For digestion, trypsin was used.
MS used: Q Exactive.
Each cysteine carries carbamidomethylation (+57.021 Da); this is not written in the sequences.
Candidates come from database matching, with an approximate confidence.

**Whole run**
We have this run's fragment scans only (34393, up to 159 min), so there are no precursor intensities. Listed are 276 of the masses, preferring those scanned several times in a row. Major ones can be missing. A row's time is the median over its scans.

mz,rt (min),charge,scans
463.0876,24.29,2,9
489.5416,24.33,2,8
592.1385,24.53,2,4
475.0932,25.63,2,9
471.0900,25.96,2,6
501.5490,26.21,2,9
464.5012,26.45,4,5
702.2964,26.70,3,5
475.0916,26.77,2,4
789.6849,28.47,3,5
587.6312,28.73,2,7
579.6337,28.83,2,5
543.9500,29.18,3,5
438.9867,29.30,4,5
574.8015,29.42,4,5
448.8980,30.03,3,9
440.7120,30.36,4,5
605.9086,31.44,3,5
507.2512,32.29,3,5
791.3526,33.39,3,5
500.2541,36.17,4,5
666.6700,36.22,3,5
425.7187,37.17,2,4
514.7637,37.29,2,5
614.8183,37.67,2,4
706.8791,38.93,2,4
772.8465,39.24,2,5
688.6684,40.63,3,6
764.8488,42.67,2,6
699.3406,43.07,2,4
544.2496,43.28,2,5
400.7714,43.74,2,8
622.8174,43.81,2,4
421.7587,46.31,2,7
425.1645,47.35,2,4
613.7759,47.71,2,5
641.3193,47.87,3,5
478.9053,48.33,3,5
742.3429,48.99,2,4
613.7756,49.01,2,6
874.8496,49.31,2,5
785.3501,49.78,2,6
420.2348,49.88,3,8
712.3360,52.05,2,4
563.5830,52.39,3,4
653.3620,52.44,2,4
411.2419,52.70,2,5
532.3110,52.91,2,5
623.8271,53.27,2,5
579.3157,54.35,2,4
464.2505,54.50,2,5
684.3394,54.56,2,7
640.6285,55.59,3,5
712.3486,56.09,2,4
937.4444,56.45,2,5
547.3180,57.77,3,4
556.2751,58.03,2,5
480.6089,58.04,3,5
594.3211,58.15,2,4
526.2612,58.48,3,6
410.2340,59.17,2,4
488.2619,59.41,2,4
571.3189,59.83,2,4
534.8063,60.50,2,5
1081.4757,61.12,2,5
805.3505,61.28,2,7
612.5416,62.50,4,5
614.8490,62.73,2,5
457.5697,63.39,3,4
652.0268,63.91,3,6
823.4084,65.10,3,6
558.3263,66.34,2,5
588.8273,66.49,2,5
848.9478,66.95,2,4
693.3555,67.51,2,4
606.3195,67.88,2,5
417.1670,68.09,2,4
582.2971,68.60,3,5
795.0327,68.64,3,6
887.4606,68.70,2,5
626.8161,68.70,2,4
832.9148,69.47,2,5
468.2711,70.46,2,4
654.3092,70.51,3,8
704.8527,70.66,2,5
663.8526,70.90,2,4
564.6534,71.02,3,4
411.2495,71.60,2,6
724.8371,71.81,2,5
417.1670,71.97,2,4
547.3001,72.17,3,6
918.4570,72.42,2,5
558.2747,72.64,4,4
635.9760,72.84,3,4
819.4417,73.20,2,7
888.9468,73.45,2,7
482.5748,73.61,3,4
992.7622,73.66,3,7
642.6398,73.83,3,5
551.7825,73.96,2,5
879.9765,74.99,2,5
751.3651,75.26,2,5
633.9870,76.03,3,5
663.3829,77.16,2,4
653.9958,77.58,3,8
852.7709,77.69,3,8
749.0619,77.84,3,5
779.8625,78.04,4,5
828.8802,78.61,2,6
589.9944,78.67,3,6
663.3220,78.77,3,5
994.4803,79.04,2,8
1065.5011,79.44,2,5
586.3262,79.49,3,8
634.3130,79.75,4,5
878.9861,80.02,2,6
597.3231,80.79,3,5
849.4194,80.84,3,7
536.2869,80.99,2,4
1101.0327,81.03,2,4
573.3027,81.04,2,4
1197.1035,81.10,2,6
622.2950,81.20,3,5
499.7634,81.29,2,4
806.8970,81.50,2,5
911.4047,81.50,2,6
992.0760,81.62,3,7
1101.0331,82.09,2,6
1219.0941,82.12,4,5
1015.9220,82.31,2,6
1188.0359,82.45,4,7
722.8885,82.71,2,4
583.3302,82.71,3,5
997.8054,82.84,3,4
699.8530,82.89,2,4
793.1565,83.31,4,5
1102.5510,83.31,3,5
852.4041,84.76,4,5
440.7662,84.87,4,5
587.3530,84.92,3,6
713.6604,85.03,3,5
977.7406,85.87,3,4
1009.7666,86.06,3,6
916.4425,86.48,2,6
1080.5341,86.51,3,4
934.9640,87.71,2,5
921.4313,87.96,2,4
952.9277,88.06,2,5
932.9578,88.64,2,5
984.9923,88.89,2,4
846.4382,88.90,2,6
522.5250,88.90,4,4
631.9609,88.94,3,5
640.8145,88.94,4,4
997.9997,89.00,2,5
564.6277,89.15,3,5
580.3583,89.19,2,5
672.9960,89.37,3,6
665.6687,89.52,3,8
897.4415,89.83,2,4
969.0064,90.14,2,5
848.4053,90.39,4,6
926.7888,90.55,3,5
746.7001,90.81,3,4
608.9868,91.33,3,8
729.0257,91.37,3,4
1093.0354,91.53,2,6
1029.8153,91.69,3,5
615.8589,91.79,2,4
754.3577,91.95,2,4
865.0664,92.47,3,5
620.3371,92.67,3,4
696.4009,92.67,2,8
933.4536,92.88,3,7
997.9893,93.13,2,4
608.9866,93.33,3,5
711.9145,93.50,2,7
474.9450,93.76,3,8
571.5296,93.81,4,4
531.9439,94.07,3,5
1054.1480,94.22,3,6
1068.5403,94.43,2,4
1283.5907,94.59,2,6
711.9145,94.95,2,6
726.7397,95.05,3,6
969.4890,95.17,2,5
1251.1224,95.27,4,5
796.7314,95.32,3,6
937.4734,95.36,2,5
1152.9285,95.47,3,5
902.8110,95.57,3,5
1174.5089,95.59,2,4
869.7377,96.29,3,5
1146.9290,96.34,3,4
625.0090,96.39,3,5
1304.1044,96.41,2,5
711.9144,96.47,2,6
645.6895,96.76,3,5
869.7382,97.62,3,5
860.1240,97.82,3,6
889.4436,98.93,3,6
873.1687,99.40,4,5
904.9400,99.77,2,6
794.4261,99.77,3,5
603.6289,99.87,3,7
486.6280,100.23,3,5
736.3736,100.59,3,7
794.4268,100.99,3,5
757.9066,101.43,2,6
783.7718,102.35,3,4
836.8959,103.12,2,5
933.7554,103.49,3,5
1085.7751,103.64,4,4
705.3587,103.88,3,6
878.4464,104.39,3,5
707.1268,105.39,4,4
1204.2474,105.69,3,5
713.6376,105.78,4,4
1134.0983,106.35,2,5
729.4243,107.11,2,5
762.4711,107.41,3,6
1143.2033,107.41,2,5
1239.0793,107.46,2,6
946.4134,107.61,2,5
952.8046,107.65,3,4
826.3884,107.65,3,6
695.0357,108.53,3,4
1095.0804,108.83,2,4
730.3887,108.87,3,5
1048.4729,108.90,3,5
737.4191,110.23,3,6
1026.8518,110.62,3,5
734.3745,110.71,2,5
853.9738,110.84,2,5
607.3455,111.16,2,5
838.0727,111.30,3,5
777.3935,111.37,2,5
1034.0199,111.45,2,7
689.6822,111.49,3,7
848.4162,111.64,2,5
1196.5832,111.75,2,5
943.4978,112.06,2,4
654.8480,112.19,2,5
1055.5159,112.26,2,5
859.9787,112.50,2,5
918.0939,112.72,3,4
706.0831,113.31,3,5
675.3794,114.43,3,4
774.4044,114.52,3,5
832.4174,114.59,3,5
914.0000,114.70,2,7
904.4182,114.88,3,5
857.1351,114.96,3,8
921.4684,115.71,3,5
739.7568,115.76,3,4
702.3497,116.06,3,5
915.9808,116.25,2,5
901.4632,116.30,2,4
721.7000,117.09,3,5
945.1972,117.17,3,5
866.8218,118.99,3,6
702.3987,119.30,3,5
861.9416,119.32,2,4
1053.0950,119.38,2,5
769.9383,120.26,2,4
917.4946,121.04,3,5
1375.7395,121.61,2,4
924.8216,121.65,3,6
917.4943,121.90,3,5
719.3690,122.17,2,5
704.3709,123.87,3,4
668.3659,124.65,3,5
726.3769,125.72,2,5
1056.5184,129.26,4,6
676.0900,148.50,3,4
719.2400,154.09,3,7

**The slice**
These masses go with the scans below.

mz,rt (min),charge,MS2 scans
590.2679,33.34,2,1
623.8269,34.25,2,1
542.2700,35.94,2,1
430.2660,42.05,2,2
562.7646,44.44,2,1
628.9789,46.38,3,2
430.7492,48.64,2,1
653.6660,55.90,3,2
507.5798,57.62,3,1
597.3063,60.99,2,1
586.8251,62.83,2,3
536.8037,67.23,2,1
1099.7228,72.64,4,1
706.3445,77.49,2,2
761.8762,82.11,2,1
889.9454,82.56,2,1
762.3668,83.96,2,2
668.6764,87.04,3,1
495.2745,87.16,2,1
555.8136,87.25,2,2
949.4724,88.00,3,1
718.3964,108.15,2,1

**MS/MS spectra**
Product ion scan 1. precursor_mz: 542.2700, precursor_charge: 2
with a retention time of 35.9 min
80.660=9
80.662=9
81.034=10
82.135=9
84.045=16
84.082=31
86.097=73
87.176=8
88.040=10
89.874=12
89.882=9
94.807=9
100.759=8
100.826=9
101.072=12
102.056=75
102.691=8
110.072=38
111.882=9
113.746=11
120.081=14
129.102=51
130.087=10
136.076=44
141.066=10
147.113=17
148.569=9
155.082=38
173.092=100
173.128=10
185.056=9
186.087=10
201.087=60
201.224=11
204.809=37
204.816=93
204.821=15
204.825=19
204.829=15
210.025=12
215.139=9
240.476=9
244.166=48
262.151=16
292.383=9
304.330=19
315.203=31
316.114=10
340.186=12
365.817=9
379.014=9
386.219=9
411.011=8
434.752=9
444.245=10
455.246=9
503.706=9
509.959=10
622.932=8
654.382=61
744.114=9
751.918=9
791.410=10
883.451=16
Peptide: AEDNPIEAPK
Confidence in the match: confident
Ions assigned: {"y1": 147.113, "y2": 244.166, "y3": 315.203, "y4": 444.245, "y6": 654.382, "y8": 883.451, "b2": 201.087, "b3": 316.114, "y1-H2O": 129.102, "y1-NH3": 130.087, "a2": 173.092, "PIE internal": 340.186, "Imm-E-H2O": 84.045, "Imm-K-NH3": 84.082, "Imm-L/I": 86.097, "Imm-D": 88.040, "Imm-E": 102.056}

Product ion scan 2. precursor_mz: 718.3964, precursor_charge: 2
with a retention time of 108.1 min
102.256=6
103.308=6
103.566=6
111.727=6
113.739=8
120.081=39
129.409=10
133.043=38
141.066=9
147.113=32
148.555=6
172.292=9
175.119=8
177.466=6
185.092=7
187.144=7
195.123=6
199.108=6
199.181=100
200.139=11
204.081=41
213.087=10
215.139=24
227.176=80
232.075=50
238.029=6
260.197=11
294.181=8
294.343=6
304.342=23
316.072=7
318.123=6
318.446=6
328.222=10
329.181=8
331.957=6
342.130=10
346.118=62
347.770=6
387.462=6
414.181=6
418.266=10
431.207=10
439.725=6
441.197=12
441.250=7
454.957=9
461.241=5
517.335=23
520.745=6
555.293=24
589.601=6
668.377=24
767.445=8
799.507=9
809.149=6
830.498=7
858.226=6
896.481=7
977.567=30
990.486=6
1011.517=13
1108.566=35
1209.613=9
Peptide: ILTPDEVINFFK
Confidence in the match: confident
Ions assigned: {"y1": 147.113, "y2": 294.181, "y3": 441.250, "y4": 555.293, "y5": 668.377, "y6": 767.445, "y7": 896.481, "y8": 1011.517, "y9": 1108.566, "y10": 1209.613, "b2": 227.176, "b3": 328.222, "a2": 199.181, "PDE internal": 342.130, "PDEV internal": 441.197, "Imm-F": 120.081}
Apparently also in the isolation window: CANIFEALVGTLK (2+), giving b2 232.075, y2 260.197, b3 346.118, y4 418.266, y5 517.335, y8 830.498, y9 977.567

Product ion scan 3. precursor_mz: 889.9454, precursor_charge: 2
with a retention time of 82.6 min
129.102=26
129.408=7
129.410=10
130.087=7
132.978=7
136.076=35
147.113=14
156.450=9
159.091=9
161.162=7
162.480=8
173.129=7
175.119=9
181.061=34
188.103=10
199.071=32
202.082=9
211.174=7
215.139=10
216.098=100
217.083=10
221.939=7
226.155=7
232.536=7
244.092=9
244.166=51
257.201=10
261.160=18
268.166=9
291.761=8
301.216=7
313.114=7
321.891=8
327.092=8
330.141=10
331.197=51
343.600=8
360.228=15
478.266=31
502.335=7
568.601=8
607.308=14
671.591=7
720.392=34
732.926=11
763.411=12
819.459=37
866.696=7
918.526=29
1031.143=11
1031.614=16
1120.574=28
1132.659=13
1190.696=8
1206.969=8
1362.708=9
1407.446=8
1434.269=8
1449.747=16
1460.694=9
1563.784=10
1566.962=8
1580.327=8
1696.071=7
Peptide: SQNSDDTLVVLEFSPK
Confidence in the match: confident
Ions assigned: {"y1": 147.113, "y2": 244.166, "y3": 331.197, "y4": 478.266, "y5": 607.308, "y6": 720.392, "y7": 819.459, "y8": 918.526, "y9": 1031.614, "y10": 1132.659, "y12": 1362.708, "y13": 1449.747, "y14": 1563.784, "b2": 216.098, "b3": 330.141, "y1-H2O": 129.102, "y1-NH3": 130.087, "y2-H2O": 226.155, "b2-NH3": 199.071, "b3-NH3": 313.114, "a2": 188.103, "NS internal": 202.082, "TL internal": 215.139, "DT internal": 217.083}

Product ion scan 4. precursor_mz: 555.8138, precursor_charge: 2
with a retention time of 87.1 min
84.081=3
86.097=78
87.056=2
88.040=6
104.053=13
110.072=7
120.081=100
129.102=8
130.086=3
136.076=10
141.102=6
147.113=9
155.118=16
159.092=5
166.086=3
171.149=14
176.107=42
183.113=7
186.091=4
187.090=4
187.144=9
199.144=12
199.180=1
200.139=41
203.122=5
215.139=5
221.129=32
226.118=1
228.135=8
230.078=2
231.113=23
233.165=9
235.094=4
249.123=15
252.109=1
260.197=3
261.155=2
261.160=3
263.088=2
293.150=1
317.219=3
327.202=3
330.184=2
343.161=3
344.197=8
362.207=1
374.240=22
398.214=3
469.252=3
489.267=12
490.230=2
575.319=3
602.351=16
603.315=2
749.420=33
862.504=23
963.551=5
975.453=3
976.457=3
Peptide: FTLFLDGGLK
Confidence in the match: confident
Ions assigned: {"y1": 147.113, "y2": 260.197, "y3": 317.219, "y4": 374.240, "y5": 489.267, "y6": 602.351, "y7": 749.420, "y8": 862.504, "y9": 963.551, "b2": 249.123, "b3": 362.207, "y1-H2O": 129.102, "y1-NH3": 130.086, "b2-H2O": 231.113, "b3-H2O": 344.197, "a2": 221.129, "TL-CO internal": 187.144, "TL internal": 215.139, "DGG internal": 230.078, "LF-CO internal": 233.165, "LF internal": 261.160, "LDGG internal": 343.161, "Imm-K-NH3": 84.081, "Imm-L/I": 86.097, "Imm-D": 88.040, "Imm-F": 120.081}
Apparently also in the isolation window: NIVVMMYDDIAHNK (3+), giving b2 228.135, y2 261.155, b3 327.202, y3 398.214, y4 469.252, y8 975.453

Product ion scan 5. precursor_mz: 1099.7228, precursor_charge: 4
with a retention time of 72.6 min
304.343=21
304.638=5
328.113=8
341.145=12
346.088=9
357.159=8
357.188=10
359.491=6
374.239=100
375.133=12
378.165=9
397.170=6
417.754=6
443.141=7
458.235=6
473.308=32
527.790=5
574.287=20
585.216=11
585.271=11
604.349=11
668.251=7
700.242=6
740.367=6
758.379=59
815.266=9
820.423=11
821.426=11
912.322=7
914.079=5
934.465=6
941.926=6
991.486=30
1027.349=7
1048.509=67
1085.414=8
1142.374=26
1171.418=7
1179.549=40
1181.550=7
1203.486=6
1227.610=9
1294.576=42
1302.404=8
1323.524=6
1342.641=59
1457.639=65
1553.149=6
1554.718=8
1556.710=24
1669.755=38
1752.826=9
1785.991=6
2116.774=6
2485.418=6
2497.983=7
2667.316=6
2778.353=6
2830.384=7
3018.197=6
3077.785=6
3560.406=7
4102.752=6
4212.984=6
Peptide: RAETGKDPICVDPDDPNEEDDDCPVVYDMGGNSEMVLNK
Confidence in the match: confident
Ions assigned: {"y3": 374.239, "y4": 473.308, "y5": 604.349, "y7": 820.423, "y8": 934.465, "y9": 991.486, "y10": 1048.509, "y11": 1179.549, "y12": 1294.576, "y13": 1457.639, "y14": 1556.710, "y16": 1752.826, "b3": 357.188, "b4": 458.235, "b7": 758.379, "b11": 1227.610, "b12": 1342.641, "b14": 1554.718, "b15": 1669.755, "b7-H2O": 740.367, "DPD internal": 328.113, "PNE internal": 341.145, "DDD internal": 346.088, "CPV internal": 357.159, "CVD internal": 375.133, "VYD internal": 378.165, "DPDD internal": 443.141, "PVVYD internal": 574.287, "PNEED internal": 585.216, "PICVD internal": 585.271, "PDDPNE internal": 668.251, "PNEEDD internal": 700.242, "y7 isotope": 821.426}

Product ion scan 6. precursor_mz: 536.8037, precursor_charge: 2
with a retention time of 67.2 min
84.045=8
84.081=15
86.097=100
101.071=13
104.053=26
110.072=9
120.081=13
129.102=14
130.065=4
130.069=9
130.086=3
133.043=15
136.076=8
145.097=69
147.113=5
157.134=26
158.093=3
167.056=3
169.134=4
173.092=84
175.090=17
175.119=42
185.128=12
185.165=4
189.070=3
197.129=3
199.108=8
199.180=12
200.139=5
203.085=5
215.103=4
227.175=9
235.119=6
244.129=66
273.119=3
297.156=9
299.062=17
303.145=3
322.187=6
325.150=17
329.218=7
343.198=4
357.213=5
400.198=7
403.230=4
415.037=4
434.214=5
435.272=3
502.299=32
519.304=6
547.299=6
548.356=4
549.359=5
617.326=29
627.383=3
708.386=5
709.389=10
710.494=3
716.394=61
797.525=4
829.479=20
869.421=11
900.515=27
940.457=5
Peptide: TAAIVDVLDR
Confidence in the match: confident
Ions assigned: {"y1": 175.119, "y3": 403.230, "y4": 502.299, "y5": 617.326, "y6": 716.394, "y7": 829.479, "y8": 900.515, "b2": 173.092, "b3": 244.129, "b4": 357.213, "y1-NH3": 158.093, "y2-NH3": 273.119, "a2": 145.097, "a4": 329.218, "AI-CO internal": 157.134, "AI internal": 185.128, "VD internal": 215.103, "Imm-L/I": 86.097}

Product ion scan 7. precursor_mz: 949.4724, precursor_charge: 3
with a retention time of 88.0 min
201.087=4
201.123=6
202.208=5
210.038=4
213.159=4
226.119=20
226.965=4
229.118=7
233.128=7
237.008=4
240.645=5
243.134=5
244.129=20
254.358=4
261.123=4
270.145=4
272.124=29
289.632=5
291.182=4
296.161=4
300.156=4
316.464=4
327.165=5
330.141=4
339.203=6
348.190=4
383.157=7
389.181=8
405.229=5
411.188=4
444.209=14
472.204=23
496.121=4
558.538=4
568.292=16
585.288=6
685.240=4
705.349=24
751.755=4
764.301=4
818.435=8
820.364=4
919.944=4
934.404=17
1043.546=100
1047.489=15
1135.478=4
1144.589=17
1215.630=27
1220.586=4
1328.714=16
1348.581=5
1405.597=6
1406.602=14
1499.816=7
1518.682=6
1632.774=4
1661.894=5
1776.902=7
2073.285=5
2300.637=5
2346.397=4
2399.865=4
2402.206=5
Peptide: DGVEALGGSFHDYGILATPQLHYMVR
Confidence in the match: confident
Ions assigned: {"y3": 405.229, "y4": 568.292, "y5": 705.349, "y6": 818.435, "y8": 1043.546, "y9": 1144.589, "y10": 1215.630, "y11": 1328.714, "y14": 1661.894, "y15": 1776.902, "b3": 272.124, "b5": 472.204, "b6": 585.288, "b13": 1348.581, "b14": 1405.597, "b15": 1518.682, "b4-H2O": 383.157, "a3": 244.129, "a5": 444.209, "EA internal": 201.087, "VE-CO internal": 201.123, "PQ internal": 226.119, "VE internal": 229.118, "ATP internal": 270.145, "VEA internal": 300.156, "TPQ internal": 327.165, "PQL internal": 339.203}

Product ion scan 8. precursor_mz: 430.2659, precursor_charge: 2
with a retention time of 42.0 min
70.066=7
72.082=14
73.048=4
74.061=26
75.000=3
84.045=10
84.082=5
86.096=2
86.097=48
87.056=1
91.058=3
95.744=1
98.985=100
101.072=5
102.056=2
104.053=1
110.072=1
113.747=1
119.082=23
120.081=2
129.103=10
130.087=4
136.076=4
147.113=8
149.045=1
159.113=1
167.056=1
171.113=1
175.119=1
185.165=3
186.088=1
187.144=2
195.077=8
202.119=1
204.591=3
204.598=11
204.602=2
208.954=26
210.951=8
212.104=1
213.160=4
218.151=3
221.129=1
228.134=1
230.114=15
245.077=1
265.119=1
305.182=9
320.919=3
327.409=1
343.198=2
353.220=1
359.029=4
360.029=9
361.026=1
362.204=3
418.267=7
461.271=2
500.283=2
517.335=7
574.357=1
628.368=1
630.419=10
Peptide: TQLVLSAK
Confidence in the match: confident
Ions assigned: {"y1": 147.113, "y2": 218.151, "y3": 305.182, "y4": 418.267, "y5": 517.335, "y6": 630.419, "b2": 230.114, "b3": 343.198, "y1-H2O": 129.103, "y1-NH3": 130.087, "b2-H2O": 212.104, "a1": 74.061, "a2": 202.119, "Imm-V": 72.082, "Imm-Q-NH3": 84.045, "Imm-K-NH3": 84.082, "Imm-L/I": 86.096, "Imm-Q": 101.072}

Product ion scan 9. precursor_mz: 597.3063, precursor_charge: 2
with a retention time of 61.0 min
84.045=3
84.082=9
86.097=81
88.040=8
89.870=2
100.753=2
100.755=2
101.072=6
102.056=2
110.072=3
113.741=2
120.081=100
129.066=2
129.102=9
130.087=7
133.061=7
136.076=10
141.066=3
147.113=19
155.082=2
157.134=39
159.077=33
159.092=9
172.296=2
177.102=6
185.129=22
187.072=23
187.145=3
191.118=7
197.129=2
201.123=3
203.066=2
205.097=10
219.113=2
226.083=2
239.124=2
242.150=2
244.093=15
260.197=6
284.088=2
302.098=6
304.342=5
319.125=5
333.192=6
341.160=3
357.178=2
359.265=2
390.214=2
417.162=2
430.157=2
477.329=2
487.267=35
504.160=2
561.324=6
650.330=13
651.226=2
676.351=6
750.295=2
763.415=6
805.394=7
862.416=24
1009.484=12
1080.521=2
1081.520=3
Peptide: LAFGEDSDVIK
Confidence in the match: confident
Ions assigned: {"y1": 147.113, "y2": 260.197, "y3": 359.265, "y5": 561.324, "y6": 676.351, "y7": 805.394, "y8": 862.416, "y9": 1009.484, "y10": 1080.521, "b2": 185.129, "y1-H2O": 129.102, "y1-NH3": 130.087, "a2": 157.134, "FG-CO internal": 177.102, "AF-CO internal": 191.118, "DS internal": 203.066, "FG internal": 205.097, "AF internal": 219.113, "DSDV internal": 417.162, "Imm-E-H2O": 84.045, "Imm-K-NH3": 84.082, "Imm-L/I": 86.097, "Imm-D": 88.040, "Imm-E": 102.056, "Imm-F": 120.081, "y10 isotope": 1081.520}
Apparently also in the isolation window: DADQIYPGWK (2+), giving b2 187.072, b3 302.098, y2 333.192, y3 390.214, b4 430.157, y4 487.267, y5 650.330, y6 763.415

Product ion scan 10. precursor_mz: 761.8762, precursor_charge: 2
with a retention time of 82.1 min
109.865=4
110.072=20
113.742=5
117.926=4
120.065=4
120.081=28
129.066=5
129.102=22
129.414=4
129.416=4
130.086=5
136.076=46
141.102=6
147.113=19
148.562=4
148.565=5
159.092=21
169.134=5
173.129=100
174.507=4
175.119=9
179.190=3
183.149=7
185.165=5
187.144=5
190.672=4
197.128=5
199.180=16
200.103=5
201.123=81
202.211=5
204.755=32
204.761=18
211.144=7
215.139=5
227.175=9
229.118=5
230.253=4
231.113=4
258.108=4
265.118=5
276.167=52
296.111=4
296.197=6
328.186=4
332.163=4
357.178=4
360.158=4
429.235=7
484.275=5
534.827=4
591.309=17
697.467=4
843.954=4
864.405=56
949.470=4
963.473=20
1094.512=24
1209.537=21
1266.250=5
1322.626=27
Peptide: TVLDMVTGDLSDTR
Confidence in the match: confident
Ions assigned: {"y1": 175.119, "y2": 276.167, "y5": 591.309, "y8": 864.405, "y9": 963.473, "y10": 1094.512, "y11": 1209.537, "y12": 1322.626, "b2": 201.123, "b4": 429.235, "b3-H2O": 296.197, "a2": 173.129, "LD internal": 229.118, "VLD internal": 328.186, "MVT internal": 332.163, "LDM internal": 360.158}

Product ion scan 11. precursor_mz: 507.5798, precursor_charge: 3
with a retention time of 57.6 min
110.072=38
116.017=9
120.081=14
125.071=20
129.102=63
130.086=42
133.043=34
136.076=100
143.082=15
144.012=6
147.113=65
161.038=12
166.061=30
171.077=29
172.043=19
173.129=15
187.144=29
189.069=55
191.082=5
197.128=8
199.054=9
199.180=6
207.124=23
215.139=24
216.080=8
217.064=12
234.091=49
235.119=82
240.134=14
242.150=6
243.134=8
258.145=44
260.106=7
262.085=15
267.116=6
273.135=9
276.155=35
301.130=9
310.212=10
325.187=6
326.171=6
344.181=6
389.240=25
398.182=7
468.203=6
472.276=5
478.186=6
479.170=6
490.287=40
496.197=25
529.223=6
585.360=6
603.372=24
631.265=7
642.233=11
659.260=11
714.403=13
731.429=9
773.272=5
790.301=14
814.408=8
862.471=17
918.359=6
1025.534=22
Peptide: CTPHYMQLTLEK
Confidence in the match: confident
Ions assigned: {"y1": 147.113, "y2": 276.155, "y3": 389.240, "y4": 490.287, "y5": 603.372, "y6": 731.429, "y7": 862.471, "y8": 1025.534, "b2": 262.085, "b4": 496.197, "b5": 659.260, "b6": 790.301, "b7": 918.359, "y1-H2O": 129.102, "y1-NH3": 130.086, "y2-H2O": 258.145, "y4-H2O": 472.276, "y5-H2O": 585.360, "y6-NH3": 714.403, "b4-H2O": 478.186, "a1": 133.043, "a2": 234.091, "a4": 468.203, "a5": 631.265, "LT-CO internal": 187.144, "LT-H2O internal": 197.128, "PH-CO internal": 207.124, "LT internal": 215.139, "PH internal": 235.119, "QL internal": 242.150, "LE internal": 243.134, "MQ internal": 260.106, "HY-CO internal": 273.135, "HY internal": 301.130, "TLE-H2O internal": 326.171, "TLE internal": 344.181, "PHY internal": 398.182, "PHYM internal": 529.223, "Imm-H": 110.072, "Imm-Y": 136.076}

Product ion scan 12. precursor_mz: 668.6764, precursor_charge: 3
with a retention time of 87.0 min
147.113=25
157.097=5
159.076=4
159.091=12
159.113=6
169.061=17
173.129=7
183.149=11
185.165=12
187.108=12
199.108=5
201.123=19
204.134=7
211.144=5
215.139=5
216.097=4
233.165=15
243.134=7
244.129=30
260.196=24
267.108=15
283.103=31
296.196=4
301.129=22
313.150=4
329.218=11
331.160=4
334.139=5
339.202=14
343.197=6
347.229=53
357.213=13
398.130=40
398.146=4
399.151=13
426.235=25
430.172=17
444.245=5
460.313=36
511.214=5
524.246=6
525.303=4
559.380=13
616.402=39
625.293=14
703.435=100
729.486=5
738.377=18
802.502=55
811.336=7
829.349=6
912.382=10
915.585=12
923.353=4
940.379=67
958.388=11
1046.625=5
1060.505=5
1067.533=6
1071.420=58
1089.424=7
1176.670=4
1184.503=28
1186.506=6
Peptide: EGNDLYHEMIVSGVISLK
Confidence in the match: confident
Ions assigned: {"y1": 147.113, "y2": 260.196, "y3": 347.229, "y4": 460.313, "y5": 559.380, "y6": 616.402, "y7": 703.435, "y8": 802.502, "y9": 915.585, "y10": 1046.625, "b7": 829.349, "b8": 958.388, "b9": 1089.424, "y3-H2O": 329.218, "b2-H2O": 169.061, "b3-H2O": 283.103, "b4-H2O": 398.130, "b5-H2O": 511.214, "b7-H2O": 811.336, "b8-H2O": 940.379, "b9-H2O": 1071.420, "b10-H2O": 1184.503, "a2": 159.076, "GV internal": 157.097, "VS-CO internal": 159.113, "IS-CO internal": 173.129, "VS internal": 187.108, "IS internal": 201.123, "VSG internal": 244.129, "HE internal": 267.108, "YH internal": 301.129, "VSGV internal": 343.197, "IVSG internal": 357.213, "HEM internal": 398.146, "YHE internal": 430.172}

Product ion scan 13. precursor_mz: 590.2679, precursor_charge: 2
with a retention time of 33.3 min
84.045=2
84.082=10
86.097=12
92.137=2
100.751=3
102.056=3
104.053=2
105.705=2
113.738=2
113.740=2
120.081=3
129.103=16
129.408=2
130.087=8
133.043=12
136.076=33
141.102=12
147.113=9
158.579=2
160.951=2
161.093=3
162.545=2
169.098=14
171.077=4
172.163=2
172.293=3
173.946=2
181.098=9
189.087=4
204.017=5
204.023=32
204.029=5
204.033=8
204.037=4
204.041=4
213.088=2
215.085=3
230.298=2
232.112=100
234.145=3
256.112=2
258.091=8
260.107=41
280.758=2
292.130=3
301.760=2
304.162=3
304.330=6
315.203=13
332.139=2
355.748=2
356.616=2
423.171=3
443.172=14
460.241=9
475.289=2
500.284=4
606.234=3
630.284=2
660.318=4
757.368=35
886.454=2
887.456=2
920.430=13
Peptide: CVYPCGQPAK
Confidence in the match: confident
Ions assigned: {"y1": 147.113, "y3": 315.203, "y5": 500.284, "y6": 660.318, "y7": 757.368, "y8": 920.430, "b2": 260.107, "b3": 423.171, "y1-H2O": 129.103, "y1-NH3": 130.087, "a1": 133.043, "a2": 232.112, "PA-CO internal": 141.102, "PA internal": 169.098, "PC internal": 258.091, "PCGQ internal": 443.172, "Imm-Q-NH3": 84.045, "Imm-K-NH3": 84.082, "Imm-Y": 136.076}

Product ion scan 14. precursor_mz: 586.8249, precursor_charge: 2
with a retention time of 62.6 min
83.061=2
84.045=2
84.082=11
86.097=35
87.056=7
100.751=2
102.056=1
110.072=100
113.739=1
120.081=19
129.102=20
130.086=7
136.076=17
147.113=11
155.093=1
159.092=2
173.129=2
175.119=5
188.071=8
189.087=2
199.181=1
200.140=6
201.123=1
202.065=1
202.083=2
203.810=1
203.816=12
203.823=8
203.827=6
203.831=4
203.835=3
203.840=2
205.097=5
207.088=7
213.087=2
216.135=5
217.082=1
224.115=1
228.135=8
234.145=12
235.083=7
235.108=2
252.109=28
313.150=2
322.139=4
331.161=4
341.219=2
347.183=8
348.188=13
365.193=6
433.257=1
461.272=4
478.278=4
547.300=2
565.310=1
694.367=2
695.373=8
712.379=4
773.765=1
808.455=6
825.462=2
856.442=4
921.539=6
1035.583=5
Peptide: HNLISFINSK
Confidence in the match: confident
Ions assigned: {"y1": 147.113, "y2": 234.145, "y3": 348.188, "y4": 461.272, "y6": 695.373, "y7": 808.455, "y8": 921.539, "y9": 1035.583, "b2": 252.109, "b3": 365.193, "b4": 478.278, "b5": 565.310, "b6": 712.379, "b7": 825.462, "y1-H2O": 129.102, "y1-NH3": 130.086, "y2-H2O": 216.135, "y3-NH3": 331.161, "b2-NH3": 235.083, "b3-H2O": 347.183, "b5-H2O": 547.300, "b6-H2O": 694.367, "a2": 224.115, "IS-CO internal": 173.129, "NL-CO internal": 200.140, "IS internal": 201.123, "NS internal": 202.083, "NL internal": 228.135, "SF internal": 235.108, "NLI internal": 341.219, "Imm-K-NH3": 84.082, "Imm-L/I": 86.097, "Imm-N": 87.056, "Imm-H": 110.072, "Imm-F": 120.081}

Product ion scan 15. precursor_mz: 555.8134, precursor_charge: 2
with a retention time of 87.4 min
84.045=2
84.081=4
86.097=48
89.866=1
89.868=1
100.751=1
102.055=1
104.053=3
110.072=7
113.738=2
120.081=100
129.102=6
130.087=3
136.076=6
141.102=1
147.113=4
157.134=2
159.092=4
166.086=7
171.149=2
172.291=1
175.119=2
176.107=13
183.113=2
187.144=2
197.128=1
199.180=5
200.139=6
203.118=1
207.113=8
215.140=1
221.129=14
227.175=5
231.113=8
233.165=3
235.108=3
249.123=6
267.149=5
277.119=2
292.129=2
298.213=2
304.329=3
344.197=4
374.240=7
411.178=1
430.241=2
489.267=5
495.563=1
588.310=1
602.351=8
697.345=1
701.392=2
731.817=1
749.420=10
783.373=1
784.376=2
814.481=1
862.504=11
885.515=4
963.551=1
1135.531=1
Same precursor as scan 4 and at about the same time. The peaks in common include that scan's b2, y1, y4, y5, y6, y7, y8 and y9.
Peptide: FTLFLDGGLK
Confidence in the match: confident
Ions assigned: {"y1": 147.113, "y4": 374.240, "y5": 489.267, "y6": 602.351, "y7": 749.420, "y8": 862.504, "y9": 963.551, "b2": 249.123, "y1-H2O": 129.102, "y1-NH3": 130.087, "b2-H2O": 231.113, "b3-H2O": 344.197, "a2": 221.129, "TL-CO internal": 187.144, "TL-H2O internal": 197.128, "TL internal": 215.140, "Imm-K-NH3": 84.081, "Imm-L/I": 86.097, "Imm-F": 120.081}

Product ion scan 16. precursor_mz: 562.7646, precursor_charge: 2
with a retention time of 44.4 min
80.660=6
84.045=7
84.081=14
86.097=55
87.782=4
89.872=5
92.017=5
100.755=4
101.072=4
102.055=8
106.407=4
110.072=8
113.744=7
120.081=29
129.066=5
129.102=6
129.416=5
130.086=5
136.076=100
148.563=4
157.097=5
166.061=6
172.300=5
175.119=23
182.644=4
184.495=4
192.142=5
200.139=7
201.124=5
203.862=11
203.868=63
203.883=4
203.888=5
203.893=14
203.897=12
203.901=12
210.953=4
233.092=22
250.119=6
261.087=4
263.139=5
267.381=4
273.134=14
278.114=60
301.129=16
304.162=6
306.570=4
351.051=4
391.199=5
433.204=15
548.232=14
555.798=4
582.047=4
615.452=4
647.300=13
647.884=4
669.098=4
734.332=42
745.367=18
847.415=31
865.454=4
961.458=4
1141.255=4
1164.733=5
Peptide: YNISVDEER
Confidence in the match: confident
Ions assigned: {"y1": 175.119, "y2": 304.162, "y3": 433.204, "y4": 548.232, "y5": 647.300, "y6": 734.332, "y7": 847.415, "y8": 961.458, "b2": 278.114, "b3": 391.199, "b2-NH3": 261.087, "a2": 250.119, "IS internal": 201.124, "Imm-E-H2O": 84.045, "Imm-L/I": 86.097, "Imm-E": 102.055, "Imm-Y": 136.076}

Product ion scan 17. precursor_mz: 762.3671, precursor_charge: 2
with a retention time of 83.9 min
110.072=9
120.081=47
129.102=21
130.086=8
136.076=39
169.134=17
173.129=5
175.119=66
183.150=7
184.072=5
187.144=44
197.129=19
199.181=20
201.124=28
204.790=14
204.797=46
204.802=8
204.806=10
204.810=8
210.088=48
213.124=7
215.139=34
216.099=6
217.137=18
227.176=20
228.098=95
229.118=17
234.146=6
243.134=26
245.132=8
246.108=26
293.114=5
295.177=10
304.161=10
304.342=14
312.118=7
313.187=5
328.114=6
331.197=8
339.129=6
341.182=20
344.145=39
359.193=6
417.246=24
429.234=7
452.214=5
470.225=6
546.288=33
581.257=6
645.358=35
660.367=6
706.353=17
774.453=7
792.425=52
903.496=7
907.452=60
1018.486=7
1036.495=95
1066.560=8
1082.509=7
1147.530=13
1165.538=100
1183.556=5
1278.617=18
Peptide: GSTLEEDFVELER
Confidence in the match: confident
Ions assigned: {"y1": 175.119, "y2": 304.161, "y3": 417.246, "y4": 546.288, "y5": 645.358, "y6": 792.425, "y7": 907.452, "y8": 1036.495, "y9": 1165.538, "y10": 1278.617, "b3": 246.108, "b4": 359.193, "y8-H2O": 1018.486, "y9-H2O": 1147.530, "b3-H2O": 228.098, "b4-H2O": 341.182, "b5-H2O": 470.225, "a4": 331.197, "TL-CO internal": 187.144, "TL-H2O internal": 197.129, "VE-CO internal": 201.124, "TL internal": 215.139, "VE internal": 229.118, "LE internal": 243.134, "Imm-F": 120.081}

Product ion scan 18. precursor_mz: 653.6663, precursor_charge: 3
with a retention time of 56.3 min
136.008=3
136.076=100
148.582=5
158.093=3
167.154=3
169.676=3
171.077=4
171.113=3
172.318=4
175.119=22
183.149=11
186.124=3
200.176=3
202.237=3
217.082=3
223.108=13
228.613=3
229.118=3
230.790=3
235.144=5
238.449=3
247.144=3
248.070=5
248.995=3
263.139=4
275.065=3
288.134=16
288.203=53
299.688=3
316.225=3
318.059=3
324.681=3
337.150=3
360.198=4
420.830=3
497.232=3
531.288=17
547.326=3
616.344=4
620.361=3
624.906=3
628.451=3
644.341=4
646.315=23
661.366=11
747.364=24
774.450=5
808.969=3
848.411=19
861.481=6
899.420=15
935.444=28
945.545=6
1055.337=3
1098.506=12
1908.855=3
Peptide: KVYVGNLSYSTTDQDLR
Confidence in the match: confident
Ions assigned: {"y1": 175.119, "y2": 288.203, "y4": 531.288, "y5": 646.315, "y6": 747.364, "y7": 848.411, "y8": 935.444, "y9": 1098.506, "b5": 547.326, "b6": 661.366, "b7": 774.450, "b8": 861.481, "y1-NH3": 158.093, "b6-NH3": 644.341, "a2": 200.176, "TD internal": 217.082, "DL internal": 229.118, "VY-CO internal": 235.144, "VY internal": 263.139, "Imm-Y": 136.076}

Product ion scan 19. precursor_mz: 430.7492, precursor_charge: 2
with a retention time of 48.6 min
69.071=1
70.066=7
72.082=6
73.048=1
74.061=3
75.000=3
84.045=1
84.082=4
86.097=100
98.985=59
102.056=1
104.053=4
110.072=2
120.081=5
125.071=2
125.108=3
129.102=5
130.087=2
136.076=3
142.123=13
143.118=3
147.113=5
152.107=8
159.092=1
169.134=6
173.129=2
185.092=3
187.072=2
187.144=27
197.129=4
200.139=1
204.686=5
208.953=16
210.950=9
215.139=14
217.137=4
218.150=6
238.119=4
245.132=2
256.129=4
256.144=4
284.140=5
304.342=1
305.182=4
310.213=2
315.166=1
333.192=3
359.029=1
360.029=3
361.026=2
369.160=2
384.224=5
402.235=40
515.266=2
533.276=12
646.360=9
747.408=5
Peptide: LTIMPSAK
Confidence in the match: confident
Ions assigned: {"y1": 147.113, "y2": 218.150, "y3": 305.182, "y4": 402.235, "y5": 533.276, "y6": 646.360, "y7": 747.408, "b2": 215.139, "y1-H2O": 129.102, "y1-NH3": 130.087, "y2-H2O": 200.139, "y4-H2O": 384.224, "y5-H2O": 515.266, "b2-H2O": 197.129, "b3-H2O": 310.213, "a2": 187.144, "PS internal": 185.092, "IM-CO internal": 217.137, "PSA-H2O internal": 238.119, "IM internal": 245.132, "PSA internal": 256.129, "Imm-P": 70.066, "Imm-T": 74.061, "Imm-K-NH3": 84.082, "Imm-L/I": 86.097, "Imm-M": 104.053}

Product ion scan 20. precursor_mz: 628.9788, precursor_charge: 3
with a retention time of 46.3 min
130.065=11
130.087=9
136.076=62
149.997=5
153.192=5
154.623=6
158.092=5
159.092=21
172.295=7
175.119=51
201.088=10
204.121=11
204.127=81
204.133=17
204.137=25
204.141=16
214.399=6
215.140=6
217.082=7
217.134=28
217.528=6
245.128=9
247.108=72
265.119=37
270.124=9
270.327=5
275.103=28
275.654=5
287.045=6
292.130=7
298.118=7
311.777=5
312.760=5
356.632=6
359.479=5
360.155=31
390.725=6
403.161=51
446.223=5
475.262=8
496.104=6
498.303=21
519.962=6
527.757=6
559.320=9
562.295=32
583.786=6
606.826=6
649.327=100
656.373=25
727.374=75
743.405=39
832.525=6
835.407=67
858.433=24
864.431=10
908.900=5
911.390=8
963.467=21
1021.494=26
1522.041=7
Peptide: RLIDNDHYDSPAIAER
Confidence in the match: confident
Ions assigned: {"y1": 175.119, "y5": 559.320, "y6": 656.373, "y7": 743.405, "y8": 858.433, "y9": 1021.494, "b4": 498.303, "b6": 727.374, "b7": 864.431, "y1-NH3": 158.092, "Imm-Y": 136.076}

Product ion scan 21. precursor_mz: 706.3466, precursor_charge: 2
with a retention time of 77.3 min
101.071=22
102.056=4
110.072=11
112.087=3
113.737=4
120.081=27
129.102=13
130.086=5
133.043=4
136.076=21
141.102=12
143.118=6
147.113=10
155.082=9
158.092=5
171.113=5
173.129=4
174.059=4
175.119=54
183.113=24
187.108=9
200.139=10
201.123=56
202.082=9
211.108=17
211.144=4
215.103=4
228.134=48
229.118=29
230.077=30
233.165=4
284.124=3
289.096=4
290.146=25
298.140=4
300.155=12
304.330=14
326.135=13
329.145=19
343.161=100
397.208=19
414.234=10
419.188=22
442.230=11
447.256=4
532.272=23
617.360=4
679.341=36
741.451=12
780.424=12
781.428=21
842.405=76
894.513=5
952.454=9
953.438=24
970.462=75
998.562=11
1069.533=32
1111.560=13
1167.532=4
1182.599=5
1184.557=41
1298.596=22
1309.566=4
Peptide: INDVQYFLEDR
Confidence in the match: confident
Ions assigned: {"y1": 175.119, "y2": 290.146, "y3": 419.188, "y4": 532.272, "y5": 679.341, "y6": 842.405, "y7": 970.462, "y8": 1069.533, "y9": 1184.557, "y10": 1298.596, "b2": 228.134, "b3": 343.161, "b4": 442.230, "y1-NH3": 158.092, "y7-H2O": 952.454, "y7-NH3": 953.438, "y9-NH3": 1167.532, "b2-NH3": 211.108, "b3-NH3": 326.135, "a2": 200.139, "a4": 414.234, "DV-CO internal": 187.108, "ND-CO internal": 202.082, "DV internal": 215.103, "ND internal": 230.077, "NDV internal": 329.145, "Imm-Q": 101.071, "Imm-E": 102.056, "Imm-R-NH3": 112.087, "Imm-F": 120.081, "Imm-Y": 136.076}
Apparently also in the isolation window: DLAGCIYGLSNVK (2+), giving y1 147.113, b2 229.118, b3 300.155, y4 447.256, y6 617.360, y7 780.424

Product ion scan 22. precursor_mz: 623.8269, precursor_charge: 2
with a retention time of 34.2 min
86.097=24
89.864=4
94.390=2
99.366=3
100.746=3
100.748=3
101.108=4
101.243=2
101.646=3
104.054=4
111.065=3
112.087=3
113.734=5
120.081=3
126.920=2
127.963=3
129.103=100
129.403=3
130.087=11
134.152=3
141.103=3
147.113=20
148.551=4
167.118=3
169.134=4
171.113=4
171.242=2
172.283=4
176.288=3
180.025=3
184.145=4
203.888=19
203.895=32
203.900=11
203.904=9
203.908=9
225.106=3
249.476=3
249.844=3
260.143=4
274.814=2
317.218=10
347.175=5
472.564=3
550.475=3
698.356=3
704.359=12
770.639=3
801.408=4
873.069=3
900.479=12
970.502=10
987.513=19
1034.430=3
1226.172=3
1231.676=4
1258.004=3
Peptide: KMSPVSNADGLK
Confidence in the match: fairly confident
Ions assigned: {"y1": 147.113, "y3": 317.218, "y7": 704.359, "y9": 900.479, "y10": 987.513, "b2": 260.143, "b3": 347.175, "y1-H2O": 129.103, "y1-NH3": 130.087, "a1": 101.108, "Imm-L/I": 86.097, "Imm-M": 104.054}

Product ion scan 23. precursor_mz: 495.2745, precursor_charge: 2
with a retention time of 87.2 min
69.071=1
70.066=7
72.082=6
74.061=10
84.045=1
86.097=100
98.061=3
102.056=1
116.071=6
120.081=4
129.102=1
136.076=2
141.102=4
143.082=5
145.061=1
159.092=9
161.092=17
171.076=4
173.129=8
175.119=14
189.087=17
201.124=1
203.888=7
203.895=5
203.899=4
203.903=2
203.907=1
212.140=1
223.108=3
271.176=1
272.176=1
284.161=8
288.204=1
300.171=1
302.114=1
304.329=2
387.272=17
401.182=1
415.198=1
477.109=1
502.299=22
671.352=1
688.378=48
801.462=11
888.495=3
Peptide: TSIWDVLR
Confidence in the match: confident
Ions assigned: {"y1": 175.119, "y2": 288.204, "y3": 387.272, "y4": 502.299, "y5": 688.378, "y6": 801.462, "y7": 888.495, "b2": 189.087, "y2-NH3": 271.176, "y5-NH3": 671.352, "b2-H2O": 171.076, "b3-H2O": 284.161, "a1": 74.061, "a2": 161.092, "SI-CO internal": 173.129, "SI internal": 201.124, "IW-CO internal": 272.176, "IW internal": 300.171, "WD internal": 302.114, "WDV internal": 401.182, "IWD internal": 415.198, "Imm-V": 72.082, "Imm-L/I": 86.097, "Imm-W": 159.092}

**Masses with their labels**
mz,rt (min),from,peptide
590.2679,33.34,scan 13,CVYPCGQPAK
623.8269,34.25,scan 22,KMSPVSNADGLK
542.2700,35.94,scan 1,AEDNPIEAPK
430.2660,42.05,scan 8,TQLVLSAK
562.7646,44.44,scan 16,YNISVDEER
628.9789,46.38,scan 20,RLIDNDHYDSPAIAER
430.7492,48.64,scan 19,LTIMPSAK
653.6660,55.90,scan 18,KVYVGNLSYSTTDQDLR
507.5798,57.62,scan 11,CTPHYMQLTLEK
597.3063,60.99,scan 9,LAFGEDSDVIK
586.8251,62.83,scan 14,HNLISFINSK
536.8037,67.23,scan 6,TAAIVDVLDR
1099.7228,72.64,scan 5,RAETGKDPICVDPDDPNEEDDDCPVVYDMGGNSEMVLNK
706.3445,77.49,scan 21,INDVQYFLEDR
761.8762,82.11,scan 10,TVLDMVTGDLSDTR
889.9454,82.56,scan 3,SQNSDDTLVVLEFSPK
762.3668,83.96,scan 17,GSTLEEDFVELER
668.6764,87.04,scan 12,EGNDLYHEMIVSGVISLK
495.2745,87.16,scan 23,TSIWDVLR
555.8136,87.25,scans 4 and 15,FTLFLDGGLK
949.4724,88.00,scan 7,DGVEALGGSFHDYGILATPQLHYMVR
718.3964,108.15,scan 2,ILTPDEVINFFK